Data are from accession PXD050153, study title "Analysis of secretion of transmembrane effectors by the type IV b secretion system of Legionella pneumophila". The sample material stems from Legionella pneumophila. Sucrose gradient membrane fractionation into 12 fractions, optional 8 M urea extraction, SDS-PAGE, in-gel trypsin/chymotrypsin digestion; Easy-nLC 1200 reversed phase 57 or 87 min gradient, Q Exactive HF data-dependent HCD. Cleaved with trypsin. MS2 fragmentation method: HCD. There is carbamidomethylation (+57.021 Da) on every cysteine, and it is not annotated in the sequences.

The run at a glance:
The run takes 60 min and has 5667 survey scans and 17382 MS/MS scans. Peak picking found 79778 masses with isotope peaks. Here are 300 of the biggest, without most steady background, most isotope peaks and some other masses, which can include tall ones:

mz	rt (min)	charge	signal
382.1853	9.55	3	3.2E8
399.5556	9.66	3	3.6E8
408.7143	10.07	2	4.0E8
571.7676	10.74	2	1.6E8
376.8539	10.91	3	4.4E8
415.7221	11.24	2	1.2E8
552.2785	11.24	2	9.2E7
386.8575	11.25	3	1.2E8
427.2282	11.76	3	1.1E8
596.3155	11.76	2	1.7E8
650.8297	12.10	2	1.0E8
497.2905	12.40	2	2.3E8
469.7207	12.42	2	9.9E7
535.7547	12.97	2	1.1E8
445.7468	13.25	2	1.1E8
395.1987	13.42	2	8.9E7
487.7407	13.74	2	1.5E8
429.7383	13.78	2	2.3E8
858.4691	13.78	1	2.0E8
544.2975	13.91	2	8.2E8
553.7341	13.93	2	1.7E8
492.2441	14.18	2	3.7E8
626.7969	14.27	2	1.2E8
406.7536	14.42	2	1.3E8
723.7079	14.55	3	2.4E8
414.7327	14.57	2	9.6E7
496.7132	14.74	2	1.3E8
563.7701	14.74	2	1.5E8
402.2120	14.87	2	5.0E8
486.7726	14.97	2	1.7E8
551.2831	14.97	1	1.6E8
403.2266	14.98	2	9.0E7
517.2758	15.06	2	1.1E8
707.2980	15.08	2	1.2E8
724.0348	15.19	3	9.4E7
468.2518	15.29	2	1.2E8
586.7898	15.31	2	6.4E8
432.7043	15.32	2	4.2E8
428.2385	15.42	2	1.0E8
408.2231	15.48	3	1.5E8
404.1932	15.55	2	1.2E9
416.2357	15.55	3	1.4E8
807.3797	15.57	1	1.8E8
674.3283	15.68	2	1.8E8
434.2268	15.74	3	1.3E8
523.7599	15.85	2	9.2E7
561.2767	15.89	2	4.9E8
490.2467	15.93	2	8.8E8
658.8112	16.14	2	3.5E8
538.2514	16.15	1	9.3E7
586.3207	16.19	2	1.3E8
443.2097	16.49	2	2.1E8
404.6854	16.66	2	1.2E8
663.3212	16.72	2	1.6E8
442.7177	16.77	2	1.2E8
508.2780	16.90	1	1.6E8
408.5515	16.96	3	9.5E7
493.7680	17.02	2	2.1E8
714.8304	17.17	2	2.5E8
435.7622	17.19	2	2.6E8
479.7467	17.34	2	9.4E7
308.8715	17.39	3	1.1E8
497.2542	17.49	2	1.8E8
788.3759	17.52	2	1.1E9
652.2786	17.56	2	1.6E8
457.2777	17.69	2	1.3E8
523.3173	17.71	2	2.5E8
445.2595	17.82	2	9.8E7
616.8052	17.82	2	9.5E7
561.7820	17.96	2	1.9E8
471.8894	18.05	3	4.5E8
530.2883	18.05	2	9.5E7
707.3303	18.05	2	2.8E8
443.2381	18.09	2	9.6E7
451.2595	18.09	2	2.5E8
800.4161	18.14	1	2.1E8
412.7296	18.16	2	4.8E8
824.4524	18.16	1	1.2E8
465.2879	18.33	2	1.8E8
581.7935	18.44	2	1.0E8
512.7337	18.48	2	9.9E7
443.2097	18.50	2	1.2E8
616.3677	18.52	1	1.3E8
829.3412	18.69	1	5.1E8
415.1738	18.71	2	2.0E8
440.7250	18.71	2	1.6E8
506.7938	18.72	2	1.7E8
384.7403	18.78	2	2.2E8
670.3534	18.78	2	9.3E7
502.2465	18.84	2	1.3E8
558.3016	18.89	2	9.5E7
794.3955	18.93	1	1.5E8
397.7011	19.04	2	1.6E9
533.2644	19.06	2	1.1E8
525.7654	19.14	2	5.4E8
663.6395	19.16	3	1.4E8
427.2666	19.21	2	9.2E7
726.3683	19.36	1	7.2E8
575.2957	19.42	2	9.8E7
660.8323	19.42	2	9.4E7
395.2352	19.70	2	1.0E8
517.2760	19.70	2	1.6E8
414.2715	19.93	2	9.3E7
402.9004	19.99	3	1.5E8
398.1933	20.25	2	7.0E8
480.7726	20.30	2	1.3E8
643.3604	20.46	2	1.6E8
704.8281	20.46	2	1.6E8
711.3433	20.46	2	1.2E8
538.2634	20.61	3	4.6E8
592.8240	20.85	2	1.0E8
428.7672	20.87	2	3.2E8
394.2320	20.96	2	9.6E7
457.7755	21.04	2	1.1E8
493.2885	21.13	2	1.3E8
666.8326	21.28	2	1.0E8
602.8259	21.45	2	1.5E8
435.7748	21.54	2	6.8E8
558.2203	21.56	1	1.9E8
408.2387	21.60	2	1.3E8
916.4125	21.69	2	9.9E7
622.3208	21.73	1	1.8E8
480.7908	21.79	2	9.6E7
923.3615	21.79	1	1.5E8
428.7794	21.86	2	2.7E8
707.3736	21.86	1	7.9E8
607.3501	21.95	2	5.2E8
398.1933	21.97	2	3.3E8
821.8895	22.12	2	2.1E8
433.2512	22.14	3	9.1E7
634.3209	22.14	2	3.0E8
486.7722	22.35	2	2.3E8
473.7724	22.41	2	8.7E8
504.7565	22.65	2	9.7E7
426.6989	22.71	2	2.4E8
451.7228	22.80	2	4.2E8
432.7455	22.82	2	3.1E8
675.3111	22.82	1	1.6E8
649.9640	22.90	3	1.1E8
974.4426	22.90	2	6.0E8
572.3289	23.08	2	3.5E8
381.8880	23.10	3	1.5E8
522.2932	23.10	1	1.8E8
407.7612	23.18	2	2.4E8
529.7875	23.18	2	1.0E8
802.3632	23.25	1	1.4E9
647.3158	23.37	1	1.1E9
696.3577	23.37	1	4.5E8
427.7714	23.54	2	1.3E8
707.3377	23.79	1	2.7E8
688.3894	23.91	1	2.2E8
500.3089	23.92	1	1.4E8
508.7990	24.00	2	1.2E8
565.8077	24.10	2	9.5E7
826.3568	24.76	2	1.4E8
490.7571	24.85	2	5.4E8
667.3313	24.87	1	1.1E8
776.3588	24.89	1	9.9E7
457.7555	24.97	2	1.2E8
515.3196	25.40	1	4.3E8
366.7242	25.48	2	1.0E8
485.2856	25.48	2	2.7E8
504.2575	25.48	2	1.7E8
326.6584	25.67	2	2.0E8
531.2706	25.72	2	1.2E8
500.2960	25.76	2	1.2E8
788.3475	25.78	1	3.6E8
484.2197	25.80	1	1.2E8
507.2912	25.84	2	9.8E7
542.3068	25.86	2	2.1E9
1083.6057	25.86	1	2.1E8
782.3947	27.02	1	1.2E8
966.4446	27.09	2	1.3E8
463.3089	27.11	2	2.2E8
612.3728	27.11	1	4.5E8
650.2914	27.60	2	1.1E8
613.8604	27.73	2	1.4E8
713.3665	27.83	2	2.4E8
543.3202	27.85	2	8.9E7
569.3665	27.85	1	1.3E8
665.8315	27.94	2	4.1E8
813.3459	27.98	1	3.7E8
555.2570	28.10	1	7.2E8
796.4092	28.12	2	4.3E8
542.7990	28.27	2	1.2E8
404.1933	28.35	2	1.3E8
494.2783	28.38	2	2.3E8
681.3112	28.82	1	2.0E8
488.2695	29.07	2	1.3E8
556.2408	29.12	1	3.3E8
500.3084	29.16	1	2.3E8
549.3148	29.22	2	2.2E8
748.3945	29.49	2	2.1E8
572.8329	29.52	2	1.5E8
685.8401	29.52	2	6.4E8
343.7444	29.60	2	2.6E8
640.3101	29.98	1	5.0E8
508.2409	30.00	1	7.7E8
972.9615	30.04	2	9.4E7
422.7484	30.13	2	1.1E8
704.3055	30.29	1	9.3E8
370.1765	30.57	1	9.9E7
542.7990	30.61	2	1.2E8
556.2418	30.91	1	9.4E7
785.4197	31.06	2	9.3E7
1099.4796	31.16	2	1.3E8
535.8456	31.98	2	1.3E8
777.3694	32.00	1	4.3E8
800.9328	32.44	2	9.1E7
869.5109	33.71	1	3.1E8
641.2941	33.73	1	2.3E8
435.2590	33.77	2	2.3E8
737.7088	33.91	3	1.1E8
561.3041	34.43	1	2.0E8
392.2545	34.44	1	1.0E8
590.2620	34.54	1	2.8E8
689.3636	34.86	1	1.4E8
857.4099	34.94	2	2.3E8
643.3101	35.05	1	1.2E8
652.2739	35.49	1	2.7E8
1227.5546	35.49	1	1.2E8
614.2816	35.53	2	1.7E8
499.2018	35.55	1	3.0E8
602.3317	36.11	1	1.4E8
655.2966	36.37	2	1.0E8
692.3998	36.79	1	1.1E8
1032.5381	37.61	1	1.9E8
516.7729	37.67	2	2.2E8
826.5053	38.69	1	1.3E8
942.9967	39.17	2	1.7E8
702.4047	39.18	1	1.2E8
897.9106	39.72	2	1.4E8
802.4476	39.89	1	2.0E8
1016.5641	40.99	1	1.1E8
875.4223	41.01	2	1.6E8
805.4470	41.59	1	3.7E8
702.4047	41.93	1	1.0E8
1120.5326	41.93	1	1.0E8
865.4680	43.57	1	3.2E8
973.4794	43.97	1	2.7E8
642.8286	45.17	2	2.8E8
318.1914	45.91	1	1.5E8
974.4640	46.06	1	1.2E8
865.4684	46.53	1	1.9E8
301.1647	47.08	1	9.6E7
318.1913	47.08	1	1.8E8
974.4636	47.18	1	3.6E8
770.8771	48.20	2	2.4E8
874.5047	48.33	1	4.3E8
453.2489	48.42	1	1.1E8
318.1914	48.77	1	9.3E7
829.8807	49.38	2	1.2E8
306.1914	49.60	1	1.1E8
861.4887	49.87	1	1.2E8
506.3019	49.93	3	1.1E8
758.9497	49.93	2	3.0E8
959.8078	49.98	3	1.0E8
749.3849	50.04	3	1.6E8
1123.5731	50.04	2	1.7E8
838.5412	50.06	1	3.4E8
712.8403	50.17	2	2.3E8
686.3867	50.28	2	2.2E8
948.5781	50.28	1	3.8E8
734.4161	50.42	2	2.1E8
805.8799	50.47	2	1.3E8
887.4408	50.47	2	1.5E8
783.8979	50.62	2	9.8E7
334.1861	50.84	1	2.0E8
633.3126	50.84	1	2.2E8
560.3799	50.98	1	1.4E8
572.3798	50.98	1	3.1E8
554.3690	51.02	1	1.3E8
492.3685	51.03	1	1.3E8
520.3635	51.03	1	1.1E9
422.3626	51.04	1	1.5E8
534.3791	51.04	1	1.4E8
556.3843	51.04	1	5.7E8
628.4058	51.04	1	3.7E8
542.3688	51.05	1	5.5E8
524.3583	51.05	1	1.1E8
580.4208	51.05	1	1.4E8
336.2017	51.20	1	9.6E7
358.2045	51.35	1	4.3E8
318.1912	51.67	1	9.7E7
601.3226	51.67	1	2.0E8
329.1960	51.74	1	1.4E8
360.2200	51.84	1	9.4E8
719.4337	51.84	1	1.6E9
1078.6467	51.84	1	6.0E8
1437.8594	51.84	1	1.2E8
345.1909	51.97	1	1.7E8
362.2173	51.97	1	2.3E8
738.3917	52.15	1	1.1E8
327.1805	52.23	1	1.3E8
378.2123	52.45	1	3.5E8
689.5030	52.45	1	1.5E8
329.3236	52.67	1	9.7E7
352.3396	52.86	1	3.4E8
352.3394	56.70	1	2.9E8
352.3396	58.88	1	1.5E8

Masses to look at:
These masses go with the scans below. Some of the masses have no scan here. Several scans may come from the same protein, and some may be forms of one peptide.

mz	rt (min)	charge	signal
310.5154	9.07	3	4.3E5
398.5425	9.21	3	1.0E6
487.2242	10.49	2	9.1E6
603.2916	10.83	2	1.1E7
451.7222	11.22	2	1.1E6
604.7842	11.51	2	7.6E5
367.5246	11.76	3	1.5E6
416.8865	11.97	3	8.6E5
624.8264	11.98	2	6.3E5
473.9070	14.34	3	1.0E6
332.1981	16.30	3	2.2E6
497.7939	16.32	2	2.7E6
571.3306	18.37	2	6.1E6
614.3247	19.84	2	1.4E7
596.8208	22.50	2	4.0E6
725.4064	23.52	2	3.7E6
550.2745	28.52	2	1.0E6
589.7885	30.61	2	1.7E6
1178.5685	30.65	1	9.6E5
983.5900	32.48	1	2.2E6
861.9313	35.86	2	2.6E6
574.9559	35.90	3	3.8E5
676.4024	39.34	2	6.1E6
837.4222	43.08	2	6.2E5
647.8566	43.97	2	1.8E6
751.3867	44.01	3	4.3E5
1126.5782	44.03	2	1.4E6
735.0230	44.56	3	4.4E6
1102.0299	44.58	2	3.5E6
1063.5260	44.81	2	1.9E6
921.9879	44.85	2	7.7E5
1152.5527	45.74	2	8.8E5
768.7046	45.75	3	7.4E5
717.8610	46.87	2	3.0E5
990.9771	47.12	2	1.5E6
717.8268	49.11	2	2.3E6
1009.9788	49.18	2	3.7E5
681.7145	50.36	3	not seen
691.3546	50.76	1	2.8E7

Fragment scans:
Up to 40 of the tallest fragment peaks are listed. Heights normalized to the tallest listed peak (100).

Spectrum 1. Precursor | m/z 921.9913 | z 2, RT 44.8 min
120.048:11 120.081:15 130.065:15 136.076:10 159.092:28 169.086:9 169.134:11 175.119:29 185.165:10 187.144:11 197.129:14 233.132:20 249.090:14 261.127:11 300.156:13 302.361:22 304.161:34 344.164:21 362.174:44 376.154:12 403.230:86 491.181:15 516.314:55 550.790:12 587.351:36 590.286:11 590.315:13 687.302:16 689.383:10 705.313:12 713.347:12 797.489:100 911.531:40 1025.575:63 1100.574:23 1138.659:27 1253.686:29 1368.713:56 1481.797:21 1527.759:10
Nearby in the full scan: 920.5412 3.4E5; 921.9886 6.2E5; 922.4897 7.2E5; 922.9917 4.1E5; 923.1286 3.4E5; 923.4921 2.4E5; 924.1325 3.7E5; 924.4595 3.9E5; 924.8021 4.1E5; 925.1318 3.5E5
Peptide call: LTM[Oxidation]IDDLNNPLAIVER (99%)
From: Type 4 adapter protein LvgA (lvgA, Q5ZY48)
Fragment ions: y1+ (175.119); a2+ (187.144); b2-H2O+ (197.129); internal M[Oxidation]I-CO (233.132); internal TM[Oxidation] (249.090); internal M[Oxidation]I (261.127); y2+ (304.161); b3-H2O+ (344.164); b3+ (362.174); internal M[Oxidation]ID (376.154); y3+ (403.230); internal M[Oxidation]IDD (491.181); y4+ (516.314); y5+ (587.351); b5+ (590.286); b6-H2O+ (687.302); b6+ (705.313); y7+ (797.489); y8+ (911.531); y9+ (1025.575); y10+ (1138.659); y11+ (1253.686); y12+ (1368.713); y13+ (1481.797)

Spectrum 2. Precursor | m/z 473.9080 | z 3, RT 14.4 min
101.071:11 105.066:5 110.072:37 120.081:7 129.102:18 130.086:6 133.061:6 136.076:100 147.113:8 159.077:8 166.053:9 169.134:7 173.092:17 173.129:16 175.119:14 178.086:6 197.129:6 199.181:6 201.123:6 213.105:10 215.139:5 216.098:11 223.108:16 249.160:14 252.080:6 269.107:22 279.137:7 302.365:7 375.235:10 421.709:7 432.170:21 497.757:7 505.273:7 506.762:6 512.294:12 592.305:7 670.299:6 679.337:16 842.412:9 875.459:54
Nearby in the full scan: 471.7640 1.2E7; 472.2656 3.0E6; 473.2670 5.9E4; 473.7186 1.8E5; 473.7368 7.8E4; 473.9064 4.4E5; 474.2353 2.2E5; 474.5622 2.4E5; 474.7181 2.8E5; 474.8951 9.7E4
Peptide call: IYMHPVSSGTTAR (99%)
From: Type 4 adapter protein LvgA (lvgA, Q5ZY48)
Fragment ions: imm H (110.072); imm Y (136.076); internal GT (159.077); internal PV-CO (169.134); internal TA (173.092); y1+ (175.119); internal PV (197.129); a2+ (249.160); internal MH (269.107); internal YMH (432.170); y10-H2O++ (497.757); y5+ (505.273); y10++ (506.762); y6+ (592.305); y7+ (679.337); y9+ (875.459)

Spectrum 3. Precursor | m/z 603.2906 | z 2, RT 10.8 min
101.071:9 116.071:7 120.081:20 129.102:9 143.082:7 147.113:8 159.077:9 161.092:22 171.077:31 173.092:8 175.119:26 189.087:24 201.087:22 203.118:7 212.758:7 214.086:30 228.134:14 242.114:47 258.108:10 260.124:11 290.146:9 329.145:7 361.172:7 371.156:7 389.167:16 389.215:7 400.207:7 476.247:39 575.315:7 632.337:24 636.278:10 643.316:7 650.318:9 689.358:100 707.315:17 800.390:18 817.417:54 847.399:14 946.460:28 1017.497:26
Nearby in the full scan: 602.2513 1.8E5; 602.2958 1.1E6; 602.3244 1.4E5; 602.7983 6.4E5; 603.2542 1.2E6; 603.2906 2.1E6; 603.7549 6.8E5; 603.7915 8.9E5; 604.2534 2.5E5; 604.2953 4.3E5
Peptide call: TSAEQGGVSVDR (99%)
From: IcmF protein (icmF, O54529)
Fragment ions: imm Q (101.071); internal SA (159.077); a2+ (161.092); b2-H2O+ (171.077); internal AE-CO (173.092); y1+ (175.119); b2+ (189.087); internal AE (201.087); b3-H2O+ (242.114); internal EQ (258.108); b3+ (260.124); y2+ (290.146); internal AEQ (329.145); a4+ (361.172); b4-H2O+ (371.156); b4+ (389.167); y3+ (389.215); y8-H2O++ (400.207); y4+ (476.247); y5+ (575.315); y6+ (632.337); y7+ (689.358); y8-NH3+ (800.390); y8+ (817.417); y9+ (946.460); y10+ (1017.497)

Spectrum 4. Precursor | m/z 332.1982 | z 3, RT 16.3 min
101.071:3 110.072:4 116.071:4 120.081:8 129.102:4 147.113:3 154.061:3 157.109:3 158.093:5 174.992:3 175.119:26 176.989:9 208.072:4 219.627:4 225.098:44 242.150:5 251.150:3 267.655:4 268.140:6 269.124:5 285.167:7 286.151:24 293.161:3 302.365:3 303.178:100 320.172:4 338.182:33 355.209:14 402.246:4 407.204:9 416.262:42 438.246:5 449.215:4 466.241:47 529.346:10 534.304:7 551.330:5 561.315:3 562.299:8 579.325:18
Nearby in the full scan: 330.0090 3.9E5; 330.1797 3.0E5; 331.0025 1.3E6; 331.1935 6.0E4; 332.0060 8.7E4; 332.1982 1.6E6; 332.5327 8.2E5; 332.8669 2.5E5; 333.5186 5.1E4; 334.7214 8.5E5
Peptide call: SHLQLIQR (50%); or SHLQLLQR (50%)
The I/L forms fit the peaks equally well.
From: IcmF protein (icmF, O54529)
Fragment ions for the first candidate: imm Q (101.071); imm H (110.072); y1-H2O+ (157.109); y1-NH3+ (158.093); y1+ (175.119); b2+ (225.098); internal LQ (242.150); internal HL (251.150); y2-H2O+ (285.167); y2-NH3+ (286.151); y2+ (303.178); b3-H2O+ (320.172); b3+ (338.182); y3+ (416.262); a4+ (438.246); b4-NH3+ (449.215); b4+ (466.241); y4+ (529.346); a5+ (551.330); b5-H2O+ (561.315); b5-NH3+ (562.299); b5+ (579.325)

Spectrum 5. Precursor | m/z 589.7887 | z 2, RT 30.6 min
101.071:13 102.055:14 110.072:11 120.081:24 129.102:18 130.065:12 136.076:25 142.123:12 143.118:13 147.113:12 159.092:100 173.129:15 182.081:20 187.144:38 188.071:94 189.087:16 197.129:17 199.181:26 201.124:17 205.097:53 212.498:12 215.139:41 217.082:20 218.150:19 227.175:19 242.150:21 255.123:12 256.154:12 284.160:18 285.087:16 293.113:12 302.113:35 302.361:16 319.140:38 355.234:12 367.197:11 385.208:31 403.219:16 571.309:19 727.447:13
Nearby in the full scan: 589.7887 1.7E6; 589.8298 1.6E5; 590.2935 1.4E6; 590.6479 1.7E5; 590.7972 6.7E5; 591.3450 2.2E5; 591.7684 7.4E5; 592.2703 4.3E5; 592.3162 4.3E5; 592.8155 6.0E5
Peptide call: ITSTLQSENW (85%)
From: IcmF protein (icmF, O54529)
Fragment ions: imm Q (101.071); imm E (102.055); imm W (159.092); a2+ (187.144); internal TS (189.087); b2-H2O+ (197.129); y1+ (205.097); b2+ (215.139); internal SE (217.082); internal LQ (242.150); b3-H2O+ (284.160); y2-NH3+ (302.113); y2+ (319.140); b4-H2O+ (385.208); b4+ (403.219)

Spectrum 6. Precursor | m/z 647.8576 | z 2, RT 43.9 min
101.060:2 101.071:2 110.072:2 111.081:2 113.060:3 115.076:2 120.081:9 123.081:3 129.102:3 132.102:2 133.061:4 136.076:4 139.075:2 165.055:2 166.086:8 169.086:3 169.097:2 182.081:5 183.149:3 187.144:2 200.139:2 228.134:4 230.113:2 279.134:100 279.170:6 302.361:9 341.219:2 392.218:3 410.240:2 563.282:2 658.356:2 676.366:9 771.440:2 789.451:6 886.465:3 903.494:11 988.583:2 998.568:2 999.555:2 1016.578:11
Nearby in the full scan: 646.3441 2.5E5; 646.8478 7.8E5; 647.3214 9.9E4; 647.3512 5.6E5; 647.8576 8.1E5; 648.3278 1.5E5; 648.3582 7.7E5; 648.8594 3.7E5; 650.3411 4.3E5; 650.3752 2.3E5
Peptide call: KAFESIINLPY (99%)
From: Type 4 adapter protein LvgA (lvgA, Q5ZY48)
Fragment ions: imm F (120.081); imm Y (136.076); y1+ (182.081); b2+ (200.139); internal IN (228.134); y2+ (279.134); internal IIN (341.219); y3+ (392.218); b5+ (563.282); b6-H2O+ (658.356); b6+ (676.366); b7-H2O+ (771.440); b7+ (789.451); b8-NH3+ (886.465); b8+ (903.494); a9+ (988.583); b9-H2O+ (998.568); b9-NH3+ (999.555); b9+ (1016.578)

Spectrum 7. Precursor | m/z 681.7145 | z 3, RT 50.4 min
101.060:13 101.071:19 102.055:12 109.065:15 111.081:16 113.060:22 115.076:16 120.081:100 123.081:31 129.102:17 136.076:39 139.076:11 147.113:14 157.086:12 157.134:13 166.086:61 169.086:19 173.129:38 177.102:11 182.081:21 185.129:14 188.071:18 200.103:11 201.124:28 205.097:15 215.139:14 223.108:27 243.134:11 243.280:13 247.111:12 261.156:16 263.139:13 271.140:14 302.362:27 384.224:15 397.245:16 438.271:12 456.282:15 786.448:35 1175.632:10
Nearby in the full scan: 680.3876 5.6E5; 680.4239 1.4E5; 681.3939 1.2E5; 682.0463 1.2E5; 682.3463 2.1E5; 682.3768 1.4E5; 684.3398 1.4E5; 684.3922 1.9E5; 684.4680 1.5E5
Peptide call: SLQFNQLIEALGQQVINK (60%)
From: IcmF protein (icmF, O54529), if the peptide is right
Fragment ions: imm Q (101.071); imm E (102.055); imm F (120.081); y1-H2O+ (129.102); y1+ (147.113); a2+ (173.129); b2+ (201.124); y2+ (261.156); y4-NH3+ (456.282); y7+ (786.448)

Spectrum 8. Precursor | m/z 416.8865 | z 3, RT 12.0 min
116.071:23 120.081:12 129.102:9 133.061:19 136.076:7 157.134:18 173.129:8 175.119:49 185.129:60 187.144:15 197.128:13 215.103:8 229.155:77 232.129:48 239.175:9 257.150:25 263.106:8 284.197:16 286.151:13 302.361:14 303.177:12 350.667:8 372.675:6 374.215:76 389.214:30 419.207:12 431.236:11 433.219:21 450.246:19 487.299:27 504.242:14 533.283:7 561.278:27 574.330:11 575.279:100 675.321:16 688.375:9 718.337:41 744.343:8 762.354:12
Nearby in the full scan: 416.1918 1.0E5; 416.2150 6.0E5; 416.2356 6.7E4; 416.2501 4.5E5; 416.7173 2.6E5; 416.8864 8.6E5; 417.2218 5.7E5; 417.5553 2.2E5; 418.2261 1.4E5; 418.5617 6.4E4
Peptide call: REFQNSIAQR (99%)
From: IcmF protein (icmF, O54529)
Fragment ions: imm F (120.081); y1+ (175.119); b2+ (286.151); y2+ (303.177); b6-H2O++ (372.675); y3+ (374.215); b3+ (433.219); y4+ (487.299); a4+ (533.283); b4+ (561.278); y5+ (574.330); b5+ (675.321); y6+ (688.375); b6-H2O+ (744.343); b6+ (762.354)

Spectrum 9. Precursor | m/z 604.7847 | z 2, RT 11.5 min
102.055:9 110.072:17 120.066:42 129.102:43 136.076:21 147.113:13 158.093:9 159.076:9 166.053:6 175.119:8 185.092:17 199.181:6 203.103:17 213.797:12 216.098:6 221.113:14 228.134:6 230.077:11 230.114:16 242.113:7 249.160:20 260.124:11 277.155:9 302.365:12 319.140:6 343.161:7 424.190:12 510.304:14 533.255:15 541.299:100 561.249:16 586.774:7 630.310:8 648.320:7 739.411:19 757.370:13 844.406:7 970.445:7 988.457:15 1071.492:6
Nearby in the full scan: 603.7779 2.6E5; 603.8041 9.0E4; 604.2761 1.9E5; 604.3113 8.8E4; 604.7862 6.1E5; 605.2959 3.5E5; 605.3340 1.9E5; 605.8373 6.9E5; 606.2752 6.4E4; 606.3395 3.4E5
Peptide call: IYM[Oxidation]HPVSSGTT (99%)
From: Type 4 adapter protein LvgA (lvgA, Q5ZY48)
Fragment ions: y1-H2O+ (102.055); imm H (110.072); y1+ (120.066); imm Y (136.076); internal GT (159.076); y2-H2O+ (203.103); y2+ (221.113); a2+ (249.160); y3-H2O+ (260.124); b2+ (277.155); b3+ (424.190); y6-H2O+ (533.255); b4+ (561.249); y7-H2O+ (630.310); y7+ (648.320); b6+ (757.370); b7+ (844.406); b9-H2O+ (970.445); b9+ (988.457); b10-H2O+ (1071.492)

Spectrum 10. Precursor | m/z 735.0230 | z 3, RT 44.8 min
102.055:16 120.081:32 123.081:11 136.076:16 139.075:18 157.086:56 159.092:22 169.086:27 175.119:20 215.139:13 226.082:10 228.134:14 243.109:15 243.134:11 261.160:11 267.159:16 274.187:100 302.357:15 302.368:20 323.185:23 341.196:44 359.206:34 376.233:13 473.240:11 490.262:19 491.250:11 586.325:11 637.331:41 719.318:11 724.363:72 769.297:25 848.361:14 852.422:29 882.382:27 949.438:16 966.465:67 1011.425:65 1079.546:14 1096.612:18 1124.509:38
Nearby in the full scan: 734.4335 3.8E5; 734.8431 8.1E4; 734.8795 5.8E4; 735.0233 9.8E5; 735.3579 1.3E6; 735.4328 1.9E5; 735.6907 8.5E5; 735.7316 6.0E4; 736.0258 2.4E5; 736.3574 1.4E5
Peptide call: YPGYCQIEIINQSFTDVR (99%)
From: VirK protein (C3928_04335, A0A0C9PG21)
Fragment ions: imm E (102.055); imm F (120.081); imm Y (136.076); y1+ (175.119); internal IE-CO (215.139); internal IN (228.134); internal NQ (243.109); internal IE (243.134); y2+ (274.187); y4-NH3+ (473.240); y4+ (490.262); y5+ (637.331); internal PGYCQI (719.318); y6+ (724.363); b6+ (769.297); y7+ (852.422); b7+ (882.382); y8-NH3+ (949.438); y8+ (966.465); b8+ (1011.425); y9+ (1079.546); b9+ (1124.509)

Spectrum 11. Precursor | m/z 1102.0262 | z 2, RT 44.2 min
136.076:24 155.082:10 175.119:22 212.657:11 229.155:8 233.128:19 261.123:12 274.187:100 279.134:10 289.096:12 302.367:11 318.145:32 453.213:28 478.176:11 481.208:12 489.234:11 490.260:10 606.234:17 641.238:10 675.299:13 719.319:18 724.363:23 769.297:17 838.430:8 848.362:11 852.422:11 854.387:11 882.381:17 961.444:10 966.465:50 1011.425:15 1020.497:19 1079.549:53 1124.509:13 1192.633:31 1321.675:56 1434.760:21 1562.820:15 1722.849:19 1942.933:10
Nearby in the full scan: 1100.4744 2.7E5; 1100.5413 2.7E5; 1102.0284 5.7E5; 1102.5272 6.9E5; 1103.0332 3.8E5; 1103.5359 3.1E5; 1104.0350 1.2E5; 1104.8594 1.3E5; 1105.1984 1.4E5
Same neutral mass as scan 10, at another charge. Recurring here: scan 10's b9+, y1+, y2+, y4+, y6+, y7+, y8+ and y9+.
Peptide call: YPGYCQIEIINQSFTDVR (99%)
From: VirK protein (C3928_04335, A0A0C9PG21)
Fragment ions: imm Y (136.076); internal PG (155.082); y1+ (175.119); a2+ (233.128); b2+ (261.123); y2+ (274.187); internal CQ (289.096); b3+ (318.145); a4+ (453.213); internal PGYC (478.176); b4+ (481.208); y4+ (490.260); internal PGYCQ (606.234); b5+ (641.238); internal PGYCQI (719.319); y6+ (724.363); b6+ (769.297); y7+ (852.422); a7+ (854.387); b7+ (882.381); y8+ (966.465); b8+ (1011.425); y17++ (1020.497); y9+ (1079.549); b9+ (1124.509); y10+ (1192.633); y11+ (1321.675); y12+ (1434.760); y13+ (1562.820); y14+ (1722.849); y16+ (1942.933)

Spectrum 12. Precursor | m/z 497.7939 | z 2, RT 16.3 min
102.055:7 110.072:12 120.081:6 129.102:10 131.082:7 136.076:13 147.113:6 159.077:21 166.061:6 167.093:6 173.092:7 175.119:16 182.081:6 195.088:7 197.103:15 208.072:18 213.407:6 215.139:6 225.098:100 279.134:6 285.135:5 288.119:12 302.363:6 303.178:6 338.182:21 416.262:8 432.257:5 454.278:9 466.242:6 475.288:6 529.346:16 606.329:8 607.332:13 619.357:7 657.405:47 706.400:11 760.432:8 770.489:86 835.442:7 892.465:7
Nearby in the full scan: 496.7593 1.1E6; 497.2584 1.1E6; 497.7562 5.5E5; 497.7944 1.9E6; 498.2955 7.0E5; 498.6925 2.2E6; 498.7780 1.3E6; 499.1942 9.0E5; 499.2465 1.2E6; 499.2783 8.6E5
Peptide call: SHLQLIQR (50%); or SHLQLLQR (50%)
The I/L forms fit the peaks equally well.
From: IcmF protein (icmF, O54529)
Fragment ions for the first candidate: imm H (110.072); y1+ (175.119); a2+ (197.103); b2+ (225.098); y2+ (303.178); b3+ (338.182); y3+ (416.262); y7++ (454.278); b4+ (466.242); y4+ (529.346); y5+ (657.405); y6+ (770.489)

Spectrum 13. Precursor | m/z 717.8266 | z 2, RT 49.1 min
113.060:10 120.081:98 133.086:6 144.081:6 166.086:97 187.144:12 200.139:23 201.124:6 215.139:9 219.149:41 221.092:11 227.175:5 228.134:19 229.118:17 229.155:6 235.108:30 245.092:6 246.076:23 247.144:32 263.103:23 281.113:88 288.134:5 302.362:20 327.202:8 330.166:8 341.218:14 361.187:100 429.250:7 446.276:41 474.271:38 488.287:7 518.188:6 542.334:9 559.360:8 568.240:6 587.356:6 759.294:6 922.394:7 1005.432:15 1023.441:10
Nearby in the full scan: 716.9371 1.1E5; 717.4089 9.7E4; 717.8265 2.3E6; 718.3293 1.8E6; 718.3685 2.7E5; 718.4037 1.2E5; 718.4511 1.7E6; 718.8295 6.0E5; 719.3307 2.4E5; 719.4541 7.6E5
Peptide call: VFGTFDDGTTIDF (80%)
From: VirK protein (C3928_04335, A0A0C9PG21), if the peptide is right
Fragment ions: imm F (120.081); y1+ (166.086); internal TI-CO (187.144); internal ID-CO (201.124); internal TI (215.139); a2+ (219.149); internal ID (229.118); b2+ (247.144); y2-H2O+ (263.103); y2+ (281.113); internal TID (330.166); b9-H2O+ (922.394); b10-H2O+ (1023.441)

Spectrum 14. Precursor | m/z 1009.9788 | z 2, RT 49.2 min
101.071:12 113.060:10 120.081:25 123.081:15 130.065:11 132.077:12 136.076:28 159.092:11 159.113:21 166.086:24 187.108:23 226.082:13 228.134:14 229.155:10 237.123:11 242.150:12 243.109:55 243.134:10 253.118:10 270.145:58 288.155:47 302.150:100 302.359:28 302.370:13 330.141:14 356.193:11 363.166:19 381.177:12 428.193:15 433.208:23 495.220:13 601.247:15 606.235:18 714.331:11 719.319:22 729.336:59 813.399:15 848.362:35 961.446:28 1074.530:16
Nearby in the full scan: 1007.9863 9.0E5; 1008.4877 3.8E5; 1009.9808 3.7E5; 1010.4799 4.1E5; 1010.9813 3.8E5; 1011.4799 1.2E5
Peptide call: SVTYPGYCQIEIINQSF (90%)
From: VirK protein (C3928_04335, A0A0C9PG21)
Fragment ions: imm Q (101.071); imm F (120.081); imm Y (136.076); a2+ (159.113); y1+ (166.086); b2+ (187.108); y2+ (253.118); b3-H2O+ (270.145); b3+ (288.155); internal NQS (330.141); internal INQ (356.193); y3-H2O+ (363.166); y3+ (381.177); b4-H2O+ (433.208); y4+ (495.220); internal PGYCQ (606.235); internal PGYCQI (719.319)

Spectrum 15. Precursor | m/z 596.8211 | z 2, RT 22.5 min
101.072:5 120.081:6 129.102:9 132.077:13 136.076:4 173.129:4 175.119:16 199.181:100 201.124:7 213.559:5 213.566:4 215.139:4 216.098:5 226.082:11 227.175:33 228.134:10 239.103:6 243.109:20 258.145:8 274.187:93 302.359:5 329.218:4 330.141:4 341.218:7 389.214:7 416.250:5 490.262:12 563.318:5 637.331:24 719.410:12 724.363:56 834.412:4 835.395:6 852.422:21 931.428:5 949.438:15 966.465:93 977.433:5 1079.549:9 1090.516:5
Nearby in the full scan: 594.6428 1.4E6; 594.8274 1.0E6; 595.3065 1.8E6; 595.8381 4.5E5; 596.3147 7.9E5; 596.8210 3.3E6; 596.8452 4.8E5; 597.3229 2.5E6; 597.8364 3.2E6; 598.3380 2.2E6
Against scan 11, the neutral mass is about 1010.41 Da lighter. The peaks in common include scan 11's y1+, y2+, y4+, y6+, y7+, y8+ and y9+.
Peptide call: IINQSFTDVR (99%)
From: VirK protein (C3928_04335, A0A0C9PG21)
Fragment ions: imm Q (101.072); imm F (120.081); y1+ (175.119); a2+ (199.181); internal QS (216.098); b2+ (227.175); internal IN (228.134); internal NQ (243.109); y2+ (274.187); internal NQS (330.141); b3+ (341.218); y3+ (389.214); y4+ (490.262); y5+ (637.331); y6+ (724.363); y7-H2O+ (834.412); y7-NH3+ (835.395); y7+ (852.422); y8-NH3+ (949.438); y8+ (966.465); y9+ (1079.549)

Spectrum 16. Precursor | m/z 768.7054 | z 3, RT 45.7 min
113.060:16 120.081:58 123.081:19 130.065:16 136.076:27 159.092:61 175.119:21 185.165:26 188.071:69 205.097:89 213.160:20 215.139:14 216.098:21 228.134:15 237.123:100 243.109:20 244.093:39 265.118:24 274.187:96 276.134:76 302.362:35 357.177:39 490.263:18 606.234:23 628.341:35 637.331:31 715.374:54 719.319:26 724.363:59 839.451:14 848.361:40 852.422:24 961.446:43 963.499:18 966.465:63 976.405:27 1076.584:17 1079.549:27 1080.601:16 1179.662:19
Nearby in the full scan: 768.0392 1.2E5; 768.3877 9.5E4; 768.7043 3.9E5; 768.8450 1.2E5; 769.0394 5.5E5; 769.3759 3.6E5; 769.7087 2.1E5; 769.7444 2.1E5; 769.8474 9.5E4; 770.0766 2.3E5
Against scan 10, this peptide measures about 101.05 Da heavier. Shared peaks include that scan's y1+, y2+, y4+, y5+, y6+, y7+, y8+ and y9+.
Peptide call: TYPGYCQIEIINQSFTDVR (99%)
From: VirK protein (C3928_04335, A0A0C9PG21)
Fragment ions: imm F (120.081); imm Y (136.076); y1+ (175.119); a2+ (237.123); b2+ (265.118); y2+ (274.187); y4+ (490.263); internal PGYCQ (606.234); y5+ (637.331); internal PGYCQI (719.319); y6+ (724.363); y7+ (852.422); y8+ (966.465); y9+ (1079.549)

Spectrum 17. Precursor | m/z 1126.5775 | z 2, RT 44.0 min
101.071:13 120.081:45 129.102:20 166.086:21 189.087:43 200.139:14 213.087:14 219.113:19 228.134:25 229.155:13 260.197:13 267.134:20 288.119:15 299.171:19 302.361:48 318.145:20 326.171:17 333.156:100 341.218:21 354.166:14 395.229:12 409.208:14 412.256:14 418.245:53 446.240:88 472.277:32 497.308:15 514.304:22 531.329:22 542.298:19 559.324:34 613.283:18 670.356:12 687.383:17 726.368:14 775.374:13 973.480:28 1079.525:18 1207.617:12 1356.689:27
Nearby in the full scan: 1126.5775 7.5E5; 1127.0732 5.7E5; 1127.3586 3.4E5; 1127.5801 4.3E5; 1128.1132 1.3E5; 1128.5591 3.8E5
Peptide call: FANLIQQETKPDLTEGISTF (99%)
From: IcmF protein (icmF, O54529)
Fragment ions: imm Q (101.071); imm F (120.081); y1+ (166.086); internal ST (189.087); internal NL-CO (200.139); internal PD (213.087); b2+ (219.113); internal NL (228.134); y2+ (267.134); internal TEG (288.119); internal ANL (299.171); internal PDL (326.171); b3+ (333.156); internal NLI (341.218); y3+ (354.166); internal ANLI (412.256); a4+ (418.245); b4+ (446.240); a5+ (531.329); b5-NH3+ (542.298); b5+ (559.324); internal PDLTEG (613.283); b6-NH3+ (670.356); b6+ (687.383); y10+ (1079.525); y11+ (1207.617)

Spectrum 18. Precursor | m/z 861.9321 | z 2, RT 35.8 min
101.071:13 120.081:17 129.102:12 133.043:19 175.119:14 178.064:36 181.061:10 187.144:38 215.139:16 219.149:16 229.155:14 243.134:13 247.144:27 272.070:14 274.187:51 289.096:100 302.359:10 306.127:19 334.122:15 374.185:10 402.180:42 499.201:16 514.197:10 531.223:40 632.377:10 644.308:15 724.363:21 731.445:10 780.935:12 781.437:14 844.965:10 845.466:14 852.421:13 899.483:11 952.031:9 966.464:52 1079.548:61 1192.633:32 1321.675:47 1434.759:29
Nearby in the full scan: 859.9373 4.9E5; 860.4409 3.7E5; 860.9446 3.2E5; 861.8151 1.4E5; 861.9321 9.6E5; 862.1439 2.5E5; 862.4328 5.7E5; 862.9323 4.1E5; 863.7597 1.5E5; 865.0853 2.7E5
Compared with scan 11, the neutral mass is about 480.19 Da lighter. Recurring here: that scan's y2+, y6+, y7+, y8+, y9+, y10+, y11+ and y12+. Shifted by that mass: that scan's b9+ to 644.308 (b5+ here).
Peptide call: CQIEIINQSFTDVR (99%)
From: VirK protein (C3928_04335, A0A0C9PG21)
Fragment ions: imm Q (101.071); imm F (120.081); a1+ (133.043); y1+ (175.119); internal IE-CO (215.139); internal IE (243.134); b2-NH3+ (272.070); y2+ (274.187); b2+ (289.096); a3+ (374.185); b3+ (402.180); b4-NH3+ (514.197); b4+ (531.223); b5+ (644.308); y6+ (724.363); y7+ (852.421); y8+ (966.464); y9+ (1079.548); y10+ (1192.633); y11+ (1321.675); y12+ (1434.759)

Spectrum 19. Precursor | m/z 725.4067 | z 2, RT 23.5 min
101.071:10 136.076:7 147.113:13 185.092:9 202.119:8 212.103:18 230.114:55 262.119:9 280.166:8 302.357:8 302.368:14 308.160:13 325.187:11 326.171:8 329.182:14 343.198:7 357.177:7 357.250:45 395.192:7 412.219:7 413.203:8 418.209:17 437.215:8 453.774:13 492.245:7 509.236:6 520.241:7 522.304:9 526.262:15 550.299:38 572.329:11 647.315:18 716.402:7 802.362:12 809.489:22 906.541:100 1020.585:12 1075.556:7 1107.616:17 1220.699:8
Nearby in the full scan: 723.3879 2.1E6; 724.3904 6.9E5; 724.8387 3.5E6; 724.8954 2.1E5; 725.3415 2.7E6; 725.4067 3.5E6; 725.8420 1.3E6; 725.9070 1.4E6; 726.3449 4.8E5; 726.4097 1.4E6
Peptide call: QTLSNPPQNIPIK (99%)
From: IcmF protein (icmF, O54529)
Fragment ions: a1+ (101.071); y1+ (147.113); a2+ (202.119); b2-H2O+ (212.103); b2+ (230.114); b3-H2O+ (325.187); b3-NH3+ (326.171); b3+ (343.198); y3+ (357.250); b4-H2O+ (412.219); b4-NH3+ (413.203); internal NPPQ (437.215); y8++ (453.774); b5-H2O+ (526.262); internal PPQNI (550.299); precursor-H2O++ (716.402); y7+ (809.489); y8+ (906.541); y9+ (1020.585); b10-H2O+ (1075.556); y10+ (1107.616); y11+ (1220.699)

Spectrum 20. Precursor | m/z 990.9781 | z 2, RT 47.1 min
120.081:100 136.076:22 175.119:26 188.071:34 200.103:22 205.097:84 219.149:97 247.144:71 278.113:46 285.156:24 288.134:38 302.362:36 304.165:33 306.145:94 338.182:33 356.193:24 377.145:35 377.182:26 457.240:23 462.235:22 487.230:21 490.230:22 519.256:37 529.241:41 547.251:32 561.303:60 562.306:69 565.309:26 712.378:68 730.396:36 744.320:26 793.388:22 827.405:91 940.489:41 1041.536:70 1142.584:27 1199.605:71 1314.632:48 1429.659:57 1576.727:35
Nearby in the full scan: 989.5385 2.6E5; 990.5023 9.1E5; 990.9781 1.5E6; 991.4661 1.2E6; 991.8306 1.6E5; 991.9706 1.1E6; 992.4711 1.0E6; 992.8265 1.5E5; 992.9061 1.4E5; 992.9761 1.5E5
Peptide call: VFGTFDDGTTIDFNIYR (90%)
From: VirK protein (C3928_04335, A0A0C9PG21)
Fragment ions: imm F (120.081); imm Y (136.076); y1+ (175.119); internal FG (205.097); a2+ (219.149); b2+ (247.144); internal FGT-H2O (288.134); b3+ (304.165); internal FGT (306.145); y2+ (338.182); internal DFN (377.145); internal IDFN (490.230); y4+ (565.309); y5+ (712.378); y6+ (827.405); y7+ (940.489); y8+ (1041.536); y9+ (1142.584); y10+ (1199.605); y11+ (1314.632); y12+ (1429.659); y13+ (1576.727)

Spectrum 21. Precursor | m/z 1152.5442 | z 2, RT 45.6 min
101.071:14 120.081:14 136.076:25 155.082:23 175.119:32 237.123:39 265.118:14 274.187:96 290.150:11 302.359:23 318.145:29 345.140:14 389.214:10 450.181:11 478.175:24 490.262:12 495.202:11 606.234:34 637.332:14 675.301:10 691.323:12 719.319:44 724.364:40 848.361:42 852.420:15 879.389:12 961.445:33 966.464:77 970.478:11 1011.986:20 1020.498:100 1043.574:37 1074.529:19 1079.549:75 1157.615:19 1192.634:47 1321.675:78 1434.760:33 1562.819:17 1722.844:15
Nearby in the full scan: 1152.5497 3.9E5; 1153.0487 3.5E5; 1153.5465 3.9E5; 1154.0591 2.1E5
Same neutral mass as scan 16, in a different charge state and at about the same time. Recurring here: scan 16's y1+, y2+, y4+, y5+, y6+, y7+, y8+ and y9+.
Peptide call: TYPGYCQIEIINQSFTDVR (90%)
From: VirK protein (C3928_04335, A0A0C9PG21)
Fragment ions: imm Q (101.071); imm F (120.081); imm Y (136.076); internal PG (155.082); y1+ (175.119); a2+ (237.123); b2+ (265.118); y2+ (274.187); internal YPG (318.145); y3+ (389.214); internal PGYC (478.175); y4+ (490.262); internal PGYCQ (606.234); y5+ (637.332); internal PGYCQI (719.319); y6+ (724.364); y7+ (852.420); y8+ (966.464); y17-NH3++ (1011.986); y17++ (1020.498); y9+ (1079.549); y10+ (1192.634); y11+ (1321.675); y12+ (1434.760); y13+ (1562.819); y14+ (1722.844)

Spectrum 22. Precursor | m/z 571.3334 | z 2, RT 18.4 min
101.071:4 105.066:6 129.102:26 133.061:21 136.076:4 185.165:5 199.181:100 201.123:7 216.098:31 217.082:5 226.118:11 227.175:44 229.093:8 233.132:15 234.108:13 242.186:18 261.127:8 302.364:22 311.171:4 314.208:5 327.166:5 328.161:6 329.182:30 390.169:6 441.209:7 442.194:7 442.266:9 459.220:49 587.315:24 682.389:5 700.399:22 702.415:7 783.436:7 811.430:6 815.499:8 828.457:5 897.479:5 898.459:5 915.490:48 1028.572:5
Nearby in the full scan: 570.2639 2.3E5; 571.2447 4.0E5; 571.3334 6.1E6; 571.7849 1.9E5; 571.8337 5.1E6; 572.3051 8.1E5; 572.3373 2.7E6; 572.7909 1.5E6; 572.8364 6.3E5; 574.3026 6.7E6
Peptide call: ILSQLKPQTN (99%)
From: IcmF protein (icmF, O54529)
Fragment ions: imm Q (101.071); y1+ (133.061); a2+ (199.181); internal LS (201.123); y2-H2O+ (216.098); y2-NH3+ (217.082); internal PQ (226.118); b2+ (227.175); y2+ (234.108); internal LK (242.186); internal LSQ-H2O (311.171); b3+ (314.208); internal PQT (327.166); internal LSQ (329.182); y4-H2O+ (441.209); y4-NH3+ (442.194); b4+ (442.266); y4+ (459.220); y5+ (587.315); y6-H2O+ (682.389); y6+ (700.399); y7-NH3+ (811.430); y7+ (828.457); y8-H2O+ (897.479); y8-NH3+ (898.459); y8+ (915.490); y9+ (1028.572)

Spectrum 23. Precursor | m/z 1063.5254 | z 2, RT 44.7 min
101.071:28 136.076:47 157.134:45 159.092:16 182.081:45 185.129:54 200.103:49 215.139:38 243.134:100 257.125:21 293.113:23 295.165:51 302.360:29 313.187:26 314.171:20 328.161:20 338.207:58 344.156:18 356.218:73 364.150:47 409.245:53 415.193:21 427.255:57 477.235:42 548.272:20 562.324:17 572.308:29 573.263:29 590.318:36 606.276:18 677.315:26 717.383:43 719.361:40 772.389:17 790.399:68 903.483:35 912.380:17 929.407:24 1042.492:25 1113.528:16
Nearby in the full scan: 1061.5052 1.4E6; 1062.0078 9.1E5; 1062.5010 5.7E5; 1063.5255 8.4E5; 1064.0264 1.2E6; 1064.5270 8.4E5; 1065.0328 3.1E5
Peptide call: ELLAYEALNNQGTSGAQALY (90%)
From: IcmF protein (icmF, O54529)
Fragment ions: imm Q (101.071); imm Y (136.076); internal LA-CO (157.134); y1+ (182.081); internal LA (185.129); internal AQ (200.103); a2+ (215.139); b2+ (243.134); internal GAQ (257.125); internal YE (293.113); y2+ (295.165); internal QAL (313.187); internal EAL (314.171); internal GAQA (328.161); b3-H2O+ (338.207); internal SGAQ (344.156); b3+ (356.218); internal AYE (364.150); b4-H2O+ (409.245); b4+ (427.255); y4-NH3+ (477.235); y5-NH3+ (548.272); a5+ (562.324); b5-H2O+ (572.308); b5+ (590.318); b6+ (719.361); b7-H2O+ (772.389); b7+ (790.399); b8+ (903.483)

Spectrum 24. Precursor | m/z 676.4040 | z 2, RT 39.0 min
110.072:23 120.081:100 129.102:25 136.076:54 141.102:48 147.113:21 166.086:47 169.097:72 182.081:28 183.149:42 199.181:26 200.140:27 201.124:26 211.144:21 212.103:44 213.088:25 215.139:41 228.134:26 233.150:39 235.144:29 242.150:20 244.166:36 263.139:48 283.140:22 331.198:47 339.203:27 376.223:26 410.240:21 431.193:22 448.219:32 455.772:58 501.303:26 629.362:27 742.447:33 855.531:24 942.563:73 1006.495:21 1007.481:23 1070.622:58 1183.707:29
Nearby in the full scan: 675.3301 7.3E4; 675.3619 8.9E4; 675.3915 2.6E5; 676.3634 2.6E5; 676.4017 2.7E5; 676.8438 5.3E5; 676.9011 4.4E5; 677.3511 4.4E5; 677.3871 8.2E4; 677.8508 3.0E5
Peptide call: APIQSLIQGISPK (99%)
From: IcmF protein (icmF, O54529)
Fragment ions: y1-H2O+ (129.102); a2+ (141.102); y1+ (147.113); b2+ (169.097); y2+ (244.166); y3+ (331.198); internal PIQ (339.203); b4+ (410.240); y5+ (501.303); y6+ (629.362); y7+ (742.447); y8+ (855.531); y9+ (942.563); y10+ (1070.622); y11+ (1183.707)

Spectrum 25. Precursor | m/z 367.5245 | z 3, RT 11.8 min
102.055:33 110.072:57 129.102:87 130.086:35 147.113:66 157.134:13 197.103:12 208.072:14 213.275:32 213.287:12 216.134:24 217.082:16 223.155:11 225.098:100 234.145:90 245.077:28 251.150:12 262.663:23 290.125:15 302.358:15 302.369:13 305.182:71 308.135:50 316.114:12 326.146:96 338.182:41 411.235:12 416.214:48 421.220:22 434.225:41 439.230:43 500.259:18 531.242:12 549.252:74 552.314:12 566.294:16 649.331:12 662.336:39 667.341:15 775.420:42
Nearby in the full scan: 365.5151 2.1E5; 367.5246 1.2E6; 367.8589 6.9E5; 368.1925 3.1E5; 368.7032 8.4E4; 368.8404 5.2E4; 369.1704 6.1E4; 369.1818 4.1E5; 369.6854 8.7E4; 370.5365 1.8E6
Peptide call: TSHILDEASK (99%)
From: IcmF protein (icmF, O54529)
Fragment ions: imm E (102.055); imm H (110.072); y1-H2O+ (129.102); y1-NH3+ (130.086); y1+ (147.113); internal SH-CO (197.103); y2-H2O+ (216.134); internal DE-CO (217.082); internal HI-CO (223.155); internal SH (225.098); y2+ (234.145); internal DE (245.077); internal HI (251.150); y3+ (305.182); b3-H2O+ (308.135); internal DEA (316.114); b3+ (326.146); internal SHI (338.182); a4+ (411.235); y4-H2O+ (416.214); b4-H2O+ (421.220); y4+ (434.225); b4+ (439.230); y9++ (500.259); y5-H2O+ (531.242); y5+ (549.252); b5+ (552.314); b6-H2O+ (649.331); y6+ (662.336); b6+ (667.341); y7+ (775.420)

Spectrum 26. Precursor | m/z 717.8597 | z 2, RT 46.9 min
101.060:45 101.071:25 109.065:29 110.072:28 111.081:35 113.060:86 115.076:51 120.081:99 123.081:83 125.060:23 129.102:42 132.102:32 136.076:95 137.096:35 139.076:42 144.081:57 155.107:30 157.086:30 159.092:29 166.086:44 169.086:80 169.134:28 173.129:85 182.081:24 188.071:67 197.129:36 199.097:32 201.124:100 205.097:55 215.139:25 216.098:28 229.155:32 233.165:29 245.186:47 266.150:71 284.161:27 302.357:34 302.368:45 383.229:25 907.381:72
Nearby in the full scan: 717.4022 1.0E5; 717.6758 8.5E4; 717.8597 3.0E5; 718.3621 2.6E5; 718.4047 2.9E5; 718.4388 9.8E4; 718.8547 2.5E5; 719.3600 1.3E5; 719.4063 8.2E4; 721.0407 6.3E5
Peptide call: FLNENSSDPVSLL (40%); or FINENSSDPVSLL (40%)
The I/L forms fit the peaks equally well.
From: IcmF protein (icmF, O54529), if the peptide is right
Fragment ions for the first candidate: imm F (120.081); y1+ (132.102); a2+ (233.165); y2+ (245.186); b8+ (907.381)

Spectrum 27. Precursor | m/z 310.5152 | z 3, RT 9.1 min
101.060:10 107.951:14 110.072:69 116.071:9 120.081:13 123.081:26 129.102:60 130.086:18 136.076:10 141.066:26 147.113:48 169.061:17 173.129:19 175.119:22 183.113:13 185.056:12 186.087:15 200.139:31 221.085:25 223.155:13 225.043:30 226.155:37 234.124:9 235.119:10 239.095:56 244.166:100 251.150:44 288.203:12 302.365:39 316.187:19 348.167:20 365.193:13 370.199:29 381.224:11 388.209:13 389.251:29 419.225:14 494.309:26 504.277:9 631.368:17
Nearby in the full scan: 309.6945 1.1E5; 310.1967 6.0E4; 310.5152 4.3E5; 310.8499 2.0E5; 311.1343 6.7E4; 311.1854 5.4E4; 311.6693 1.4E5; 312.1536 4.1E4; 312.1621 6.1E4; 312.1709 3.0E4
Peptide call: ANLHLHPK (99%)
From: VirK protein (C3928_04335, A0A0C9PG21)
Fragment ions: imm H (110.072); y1-H2O+ (129.102); y1-NH3+ (130.086); y1+ (147.113); b2-NH3+ (169.061); b2+ (186.087); y2-H2O+ (226.155); y2+ (244.166); y5++ (316.187); internal NLH (365.193); y3+ (381.224); internal HLH (388.209); y4+ (494.309); y5+ (631.368)

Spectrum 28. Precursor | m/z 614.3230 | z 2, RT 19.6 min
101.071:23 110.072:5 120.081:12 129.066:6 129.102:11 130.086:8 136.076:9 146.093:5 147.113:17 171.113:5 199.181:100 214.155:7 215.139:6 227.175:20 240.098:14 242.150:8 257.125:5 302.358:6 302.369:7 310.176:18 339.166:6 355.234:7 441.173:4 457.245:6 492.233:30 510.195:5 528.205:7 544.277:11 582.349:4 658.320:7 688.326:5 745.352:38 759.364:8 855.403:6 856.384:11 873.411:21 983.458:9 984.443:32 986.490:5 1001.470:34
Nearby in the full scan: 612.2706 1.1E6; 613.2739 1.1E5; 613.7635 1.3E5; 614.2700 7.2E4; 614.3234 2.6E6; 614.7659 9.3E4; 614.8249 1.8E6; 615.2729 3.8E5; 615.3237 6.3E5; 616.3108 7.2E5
Peptide call: LIQQSNSFYK (99%)
From: IcmF protein (icmF, O54529)
Fragment ions: imm Q (101.071); imm F (120.081); y1-H2O+ (129.102); y1-NH3+ (130.086); imm Y (136.076); y1+ (147.113); a2+ (199.181); internal IQ-CO (214.155); b2+ (227.175); internal IQ (242.150); internal QQ (257.125); y2+ (310.176); b3+ (355.234); y3+ (457.245); y8-H2O++ (492.233); y4+ (544.277); y5+ (658.320); y6+ (745.352); y7-H2O+ (855.403); y7-NH3+ (856.384); y7+ (873.411); y8-H2O+ (983.458); y8-NH3+ (984.443); y8+ (1001.470)

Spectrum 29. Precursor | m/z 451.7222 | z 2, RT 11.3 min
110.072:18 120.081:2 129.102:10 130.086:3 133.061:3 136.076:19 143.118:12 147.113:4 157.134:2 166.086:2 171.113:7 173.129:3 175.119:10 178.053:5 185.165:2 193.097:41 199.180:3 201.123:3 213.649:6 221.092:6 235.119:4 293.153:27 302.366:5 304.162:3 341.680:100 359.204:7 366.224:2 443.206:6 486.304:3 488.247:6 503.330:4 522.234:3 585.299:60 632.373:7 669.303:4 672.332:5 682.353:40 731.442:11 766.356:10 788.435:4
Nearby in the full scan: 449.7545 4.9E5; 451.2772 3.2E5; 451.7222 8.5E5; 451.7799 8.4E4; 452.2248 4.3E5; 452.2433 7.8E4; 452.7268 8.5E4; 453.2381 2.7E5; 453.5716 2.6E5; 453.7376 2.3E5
Peptide call: GYPPESPR (99%)
From: Type 4 adapter protein LvgA (lvgA, Q5ZY48)
Fragment ions: imm Y (136.076); y1+ (175.119); a2+ (193.097); b2+ (221.092); y5++ (293.153); y6++ (341.680); y3+ (359.204); precursor-NH3++ (443.206); y4+ (488.247); y5+ (585.299); y6+ (682.353)

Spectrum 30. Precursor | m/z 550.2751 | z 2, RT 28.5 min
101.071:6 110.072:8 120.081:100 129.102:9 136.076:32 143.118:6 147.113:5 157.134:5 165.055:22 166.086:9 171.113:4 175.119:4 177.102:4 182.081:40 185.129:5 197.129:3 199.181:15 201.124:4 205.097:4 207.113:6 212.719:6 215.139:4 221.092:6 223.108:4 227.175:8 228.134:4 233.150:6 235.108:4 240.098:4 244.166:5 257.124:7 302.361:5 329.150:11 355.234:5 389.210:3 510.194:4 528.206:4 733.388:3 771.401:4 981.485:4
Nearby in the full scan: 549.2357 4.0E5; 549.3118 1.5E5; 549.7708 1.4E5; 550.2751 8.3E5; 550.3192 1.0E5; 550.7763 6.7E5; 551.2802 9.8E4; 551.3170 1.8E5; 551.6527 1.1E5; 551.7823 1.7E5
Against scan 28, this peptide measures about 128.10 Da lighter. Shared peaks include that scan's b2+ and b3+. Shifted by that mass: scan 28's y2+ to 182.081 (y1+ here), y3+ to 329.150 (y2+ here).
Peptide call: LIQQSNSFY (95%)
From: IcmF protein (icmF, O54529)
Fragment ions: imm Q (101.071); imm F (120.081); imm Y (136.076); y1+ (182.081); a2+ (199.181); internal SF-CO (207.113); b2+ (227.175); internal SF (235.108); internal QQ (257.124); y2+ (329.150); b3+ (355.234); b7+ (771.401)

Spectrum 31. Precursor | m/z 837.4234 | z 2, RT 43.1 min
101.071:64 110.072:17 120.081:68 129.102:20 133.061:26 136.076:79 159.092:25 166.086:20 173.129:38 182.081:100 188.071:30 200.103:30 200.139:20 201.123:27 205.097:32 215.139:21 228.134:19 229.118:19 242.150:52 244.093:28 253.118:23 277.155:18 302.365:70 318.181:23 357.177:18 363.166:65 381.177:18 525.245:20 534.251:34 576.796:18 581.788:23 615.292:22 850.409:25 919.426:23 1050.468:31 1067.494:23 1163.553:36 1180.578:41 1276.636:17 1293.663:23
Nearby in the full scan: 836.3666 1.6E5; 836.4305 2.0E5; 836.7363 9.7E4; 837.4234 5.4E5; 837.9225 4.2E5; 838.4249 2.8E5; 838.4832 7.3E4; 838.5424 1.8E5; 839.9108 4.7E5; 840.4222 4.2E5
Peptide call: QDLSQLHNMLIQAY (99%)
From: IcmF protein (icmF, O54529)
Fragment ions: a1+ (101.071); imm H (110.072); imm Y (136.076); internal LS-CO (173.129); y1+ (182.081); internal QA (200.103); internal LS (201.123); internal DL (229.118); internal QL (242.150); b2+ (244.093); y2+ (253.118); b3+ (357.177); y3-H2O+ (363.166); y3+ (381.177); b9-H2O++ (525.245); b9++ (534.251); b10-H2O++ (581.788); b8-NH3+ (919.426); b9-NH3+ (1050.468); b9+ (1067.494); b10-NH3+ (1163.553); b10+ (1180.578); b11-NH3+ (1276.636); b11+ (1293.663)

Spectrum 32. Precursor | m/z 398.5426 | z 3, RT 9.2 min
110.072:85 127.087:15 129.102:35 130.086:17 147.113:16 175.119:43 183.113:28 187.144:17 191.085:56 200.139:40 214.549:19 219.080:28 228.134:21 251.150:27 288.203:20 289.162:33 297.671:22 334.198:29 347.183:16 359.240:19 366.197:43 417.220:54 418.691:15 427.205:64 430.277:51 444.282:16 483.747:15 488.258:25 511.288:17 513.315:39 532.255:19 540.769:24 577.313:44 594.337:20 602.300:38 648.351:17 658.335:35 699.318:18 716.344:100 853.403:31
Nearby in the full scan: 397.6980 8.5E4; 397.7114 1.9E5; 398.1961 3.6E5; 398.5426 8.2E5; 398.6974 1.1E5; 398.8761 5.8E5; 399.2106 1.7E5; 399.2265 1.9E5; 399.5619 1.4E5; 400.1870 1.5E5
Peptide call: LNLHNNAQNR (99%)
From: IcmF protein (icmF, O54529)
Fragment ions: imm H (110.072); y1+ (175.119); a2+ (200.139); b2+ (228.134); internal LH (251.150); y2+ (289.162); y3+ (417.220); y7-NH3++ (418.691); y7++ (427.205); y8++ (483.747); y4+ (488.258); y9-NH3++ (532.255); y9++ (540.769); y5+ (602.300); y6-NH3+ (699.318); y6+ (716.344); y7+ (853.403)

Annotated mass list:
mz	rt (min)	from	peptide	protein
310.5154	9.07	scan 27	ANLHLHPK	VirK protein (A0A0C9PG21)
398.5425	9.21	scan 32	LNLHNNAQNR	icmF
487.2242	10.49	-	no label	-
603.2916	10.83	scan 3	TSAEQGGVSVDR	icmF
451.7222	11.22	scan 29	GYPPESPR	lvgA
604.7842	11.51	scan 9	IYM[Oxidation]HPVSSGTT	lvgA
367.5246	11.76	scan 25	TSHILDEASK	icmF
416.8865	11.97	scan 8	REFQNSIAQR	icmF
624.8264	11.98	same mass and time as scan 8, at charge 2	REFQNSIAQR	icmF
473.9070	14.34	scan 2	IYMHPVSSGTTAR	lvgA
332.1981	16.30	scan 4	SHLQLIQR (I or L uncertain)	icmF
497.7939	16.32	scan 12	SHLQLIQR (I or L uncertain)	icmF
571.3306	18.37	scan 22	ILSQLKPQTN	icmF
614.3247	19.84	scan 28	LIQQSNSFYK	icmF
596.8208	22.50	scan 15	IINQSFTDVR	VirK protein (A0A0C9PG21)
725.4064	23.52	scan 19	QTLSNPPQNIPIK	icmF
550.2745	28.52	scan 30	LIQQSNSFY	icmF
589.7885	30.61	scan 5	ITSTLQSENW	icmF
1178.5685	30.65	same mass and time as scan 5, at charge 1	ITSTLQSENW	icmF
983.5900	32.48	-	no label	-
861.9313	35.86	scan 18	CQIEIINQSFTDVR	VirK protein (A0A0C9PG21)
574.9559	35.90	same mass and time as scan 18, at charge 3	CQIEIINQSFTDVR	VirK protein (A0A0C9PG21)
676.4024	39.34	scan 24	APIQSLIQGISPK	icmF
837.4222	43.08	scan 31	QDLSQLHNMLIQAY	icmF
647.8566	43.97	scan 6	KAFESIINLPY	lvgA
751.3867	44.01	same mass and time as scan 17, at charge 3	FANLIQQETKPDLTEGISTF	icmF
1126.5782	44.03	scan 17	FANLIQQETKPDLTEGISTF	icmF
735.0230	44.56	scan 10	YPGYCQIEIINQSFTDVR	VirK protein (A0A0C9PG21)
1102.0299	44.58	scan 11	YPGYCQIEIINQSFTDVR	VirK protein (A0A0C9PG21)
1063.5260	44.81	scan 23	ELLAYEALNNQGTSGAQALY	icmF
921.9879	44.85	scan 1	LTM[Oxidation]IDDLNNPLAIVER	lvgA
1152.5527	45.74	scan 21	TYPGYCQIEIINQSFTDVR	VirK protein (A0A0C9PG21)
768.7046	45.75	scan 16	TYPGYCQIEIINQSFTDVR	VirK protein (A0A0C9PG21)
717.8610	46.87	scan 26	FLNENSSDPVSLL (only a guess)	icmF, if the peptide is right
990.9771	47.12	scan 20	VFGTFDDGTTIDFNIYR	VirK protein (A0A0C9PG21)
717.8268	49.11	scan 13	VFGTFDDGTTIDF (uncertain)	VirK protein (A0A0C9PG21), if the peptide is right
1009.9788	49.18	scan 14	SVTYPGYCQIEIINQSF	VirK protein (A0A0C9PG21)
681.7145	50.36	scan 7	SLQFNQLIEALGQQVINK (uncertain)	icmF, if the peptide is right
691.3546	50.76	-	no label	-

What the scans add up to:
- Scans 1, 2, 6, 9 and 29: 5 peptides of Type 4 adapter protein LvgA (lvgA, Q5ZY48). These scans cover residues 22-37, 147-157, 186-193 and 195-207 of its 208 residues.
- Scans 3, 4, 5, 8, 12, 17, 19, 22, 23, 24, 25, 28, 30, 31 and 32: 14 peptides of IcmF protein (icmF, O54529). These scans cover residues 15-24, 126-133, 233-245, 255-266, 341-370, 397-406, 479-491, 557-566, 571-584, 616-645 and 755-764 of its 973 residues. Scans 7 and 26 may belong here too.
- Scans 10, 11, 14, 15, 16, 18, 20, 21 and 27: 7 peptides of VirK protein (C3928_04335, A0A0C9PG21). These scans cover residues 21-28 and 40-77 of its 134 residues. Scan 13 may belong here too.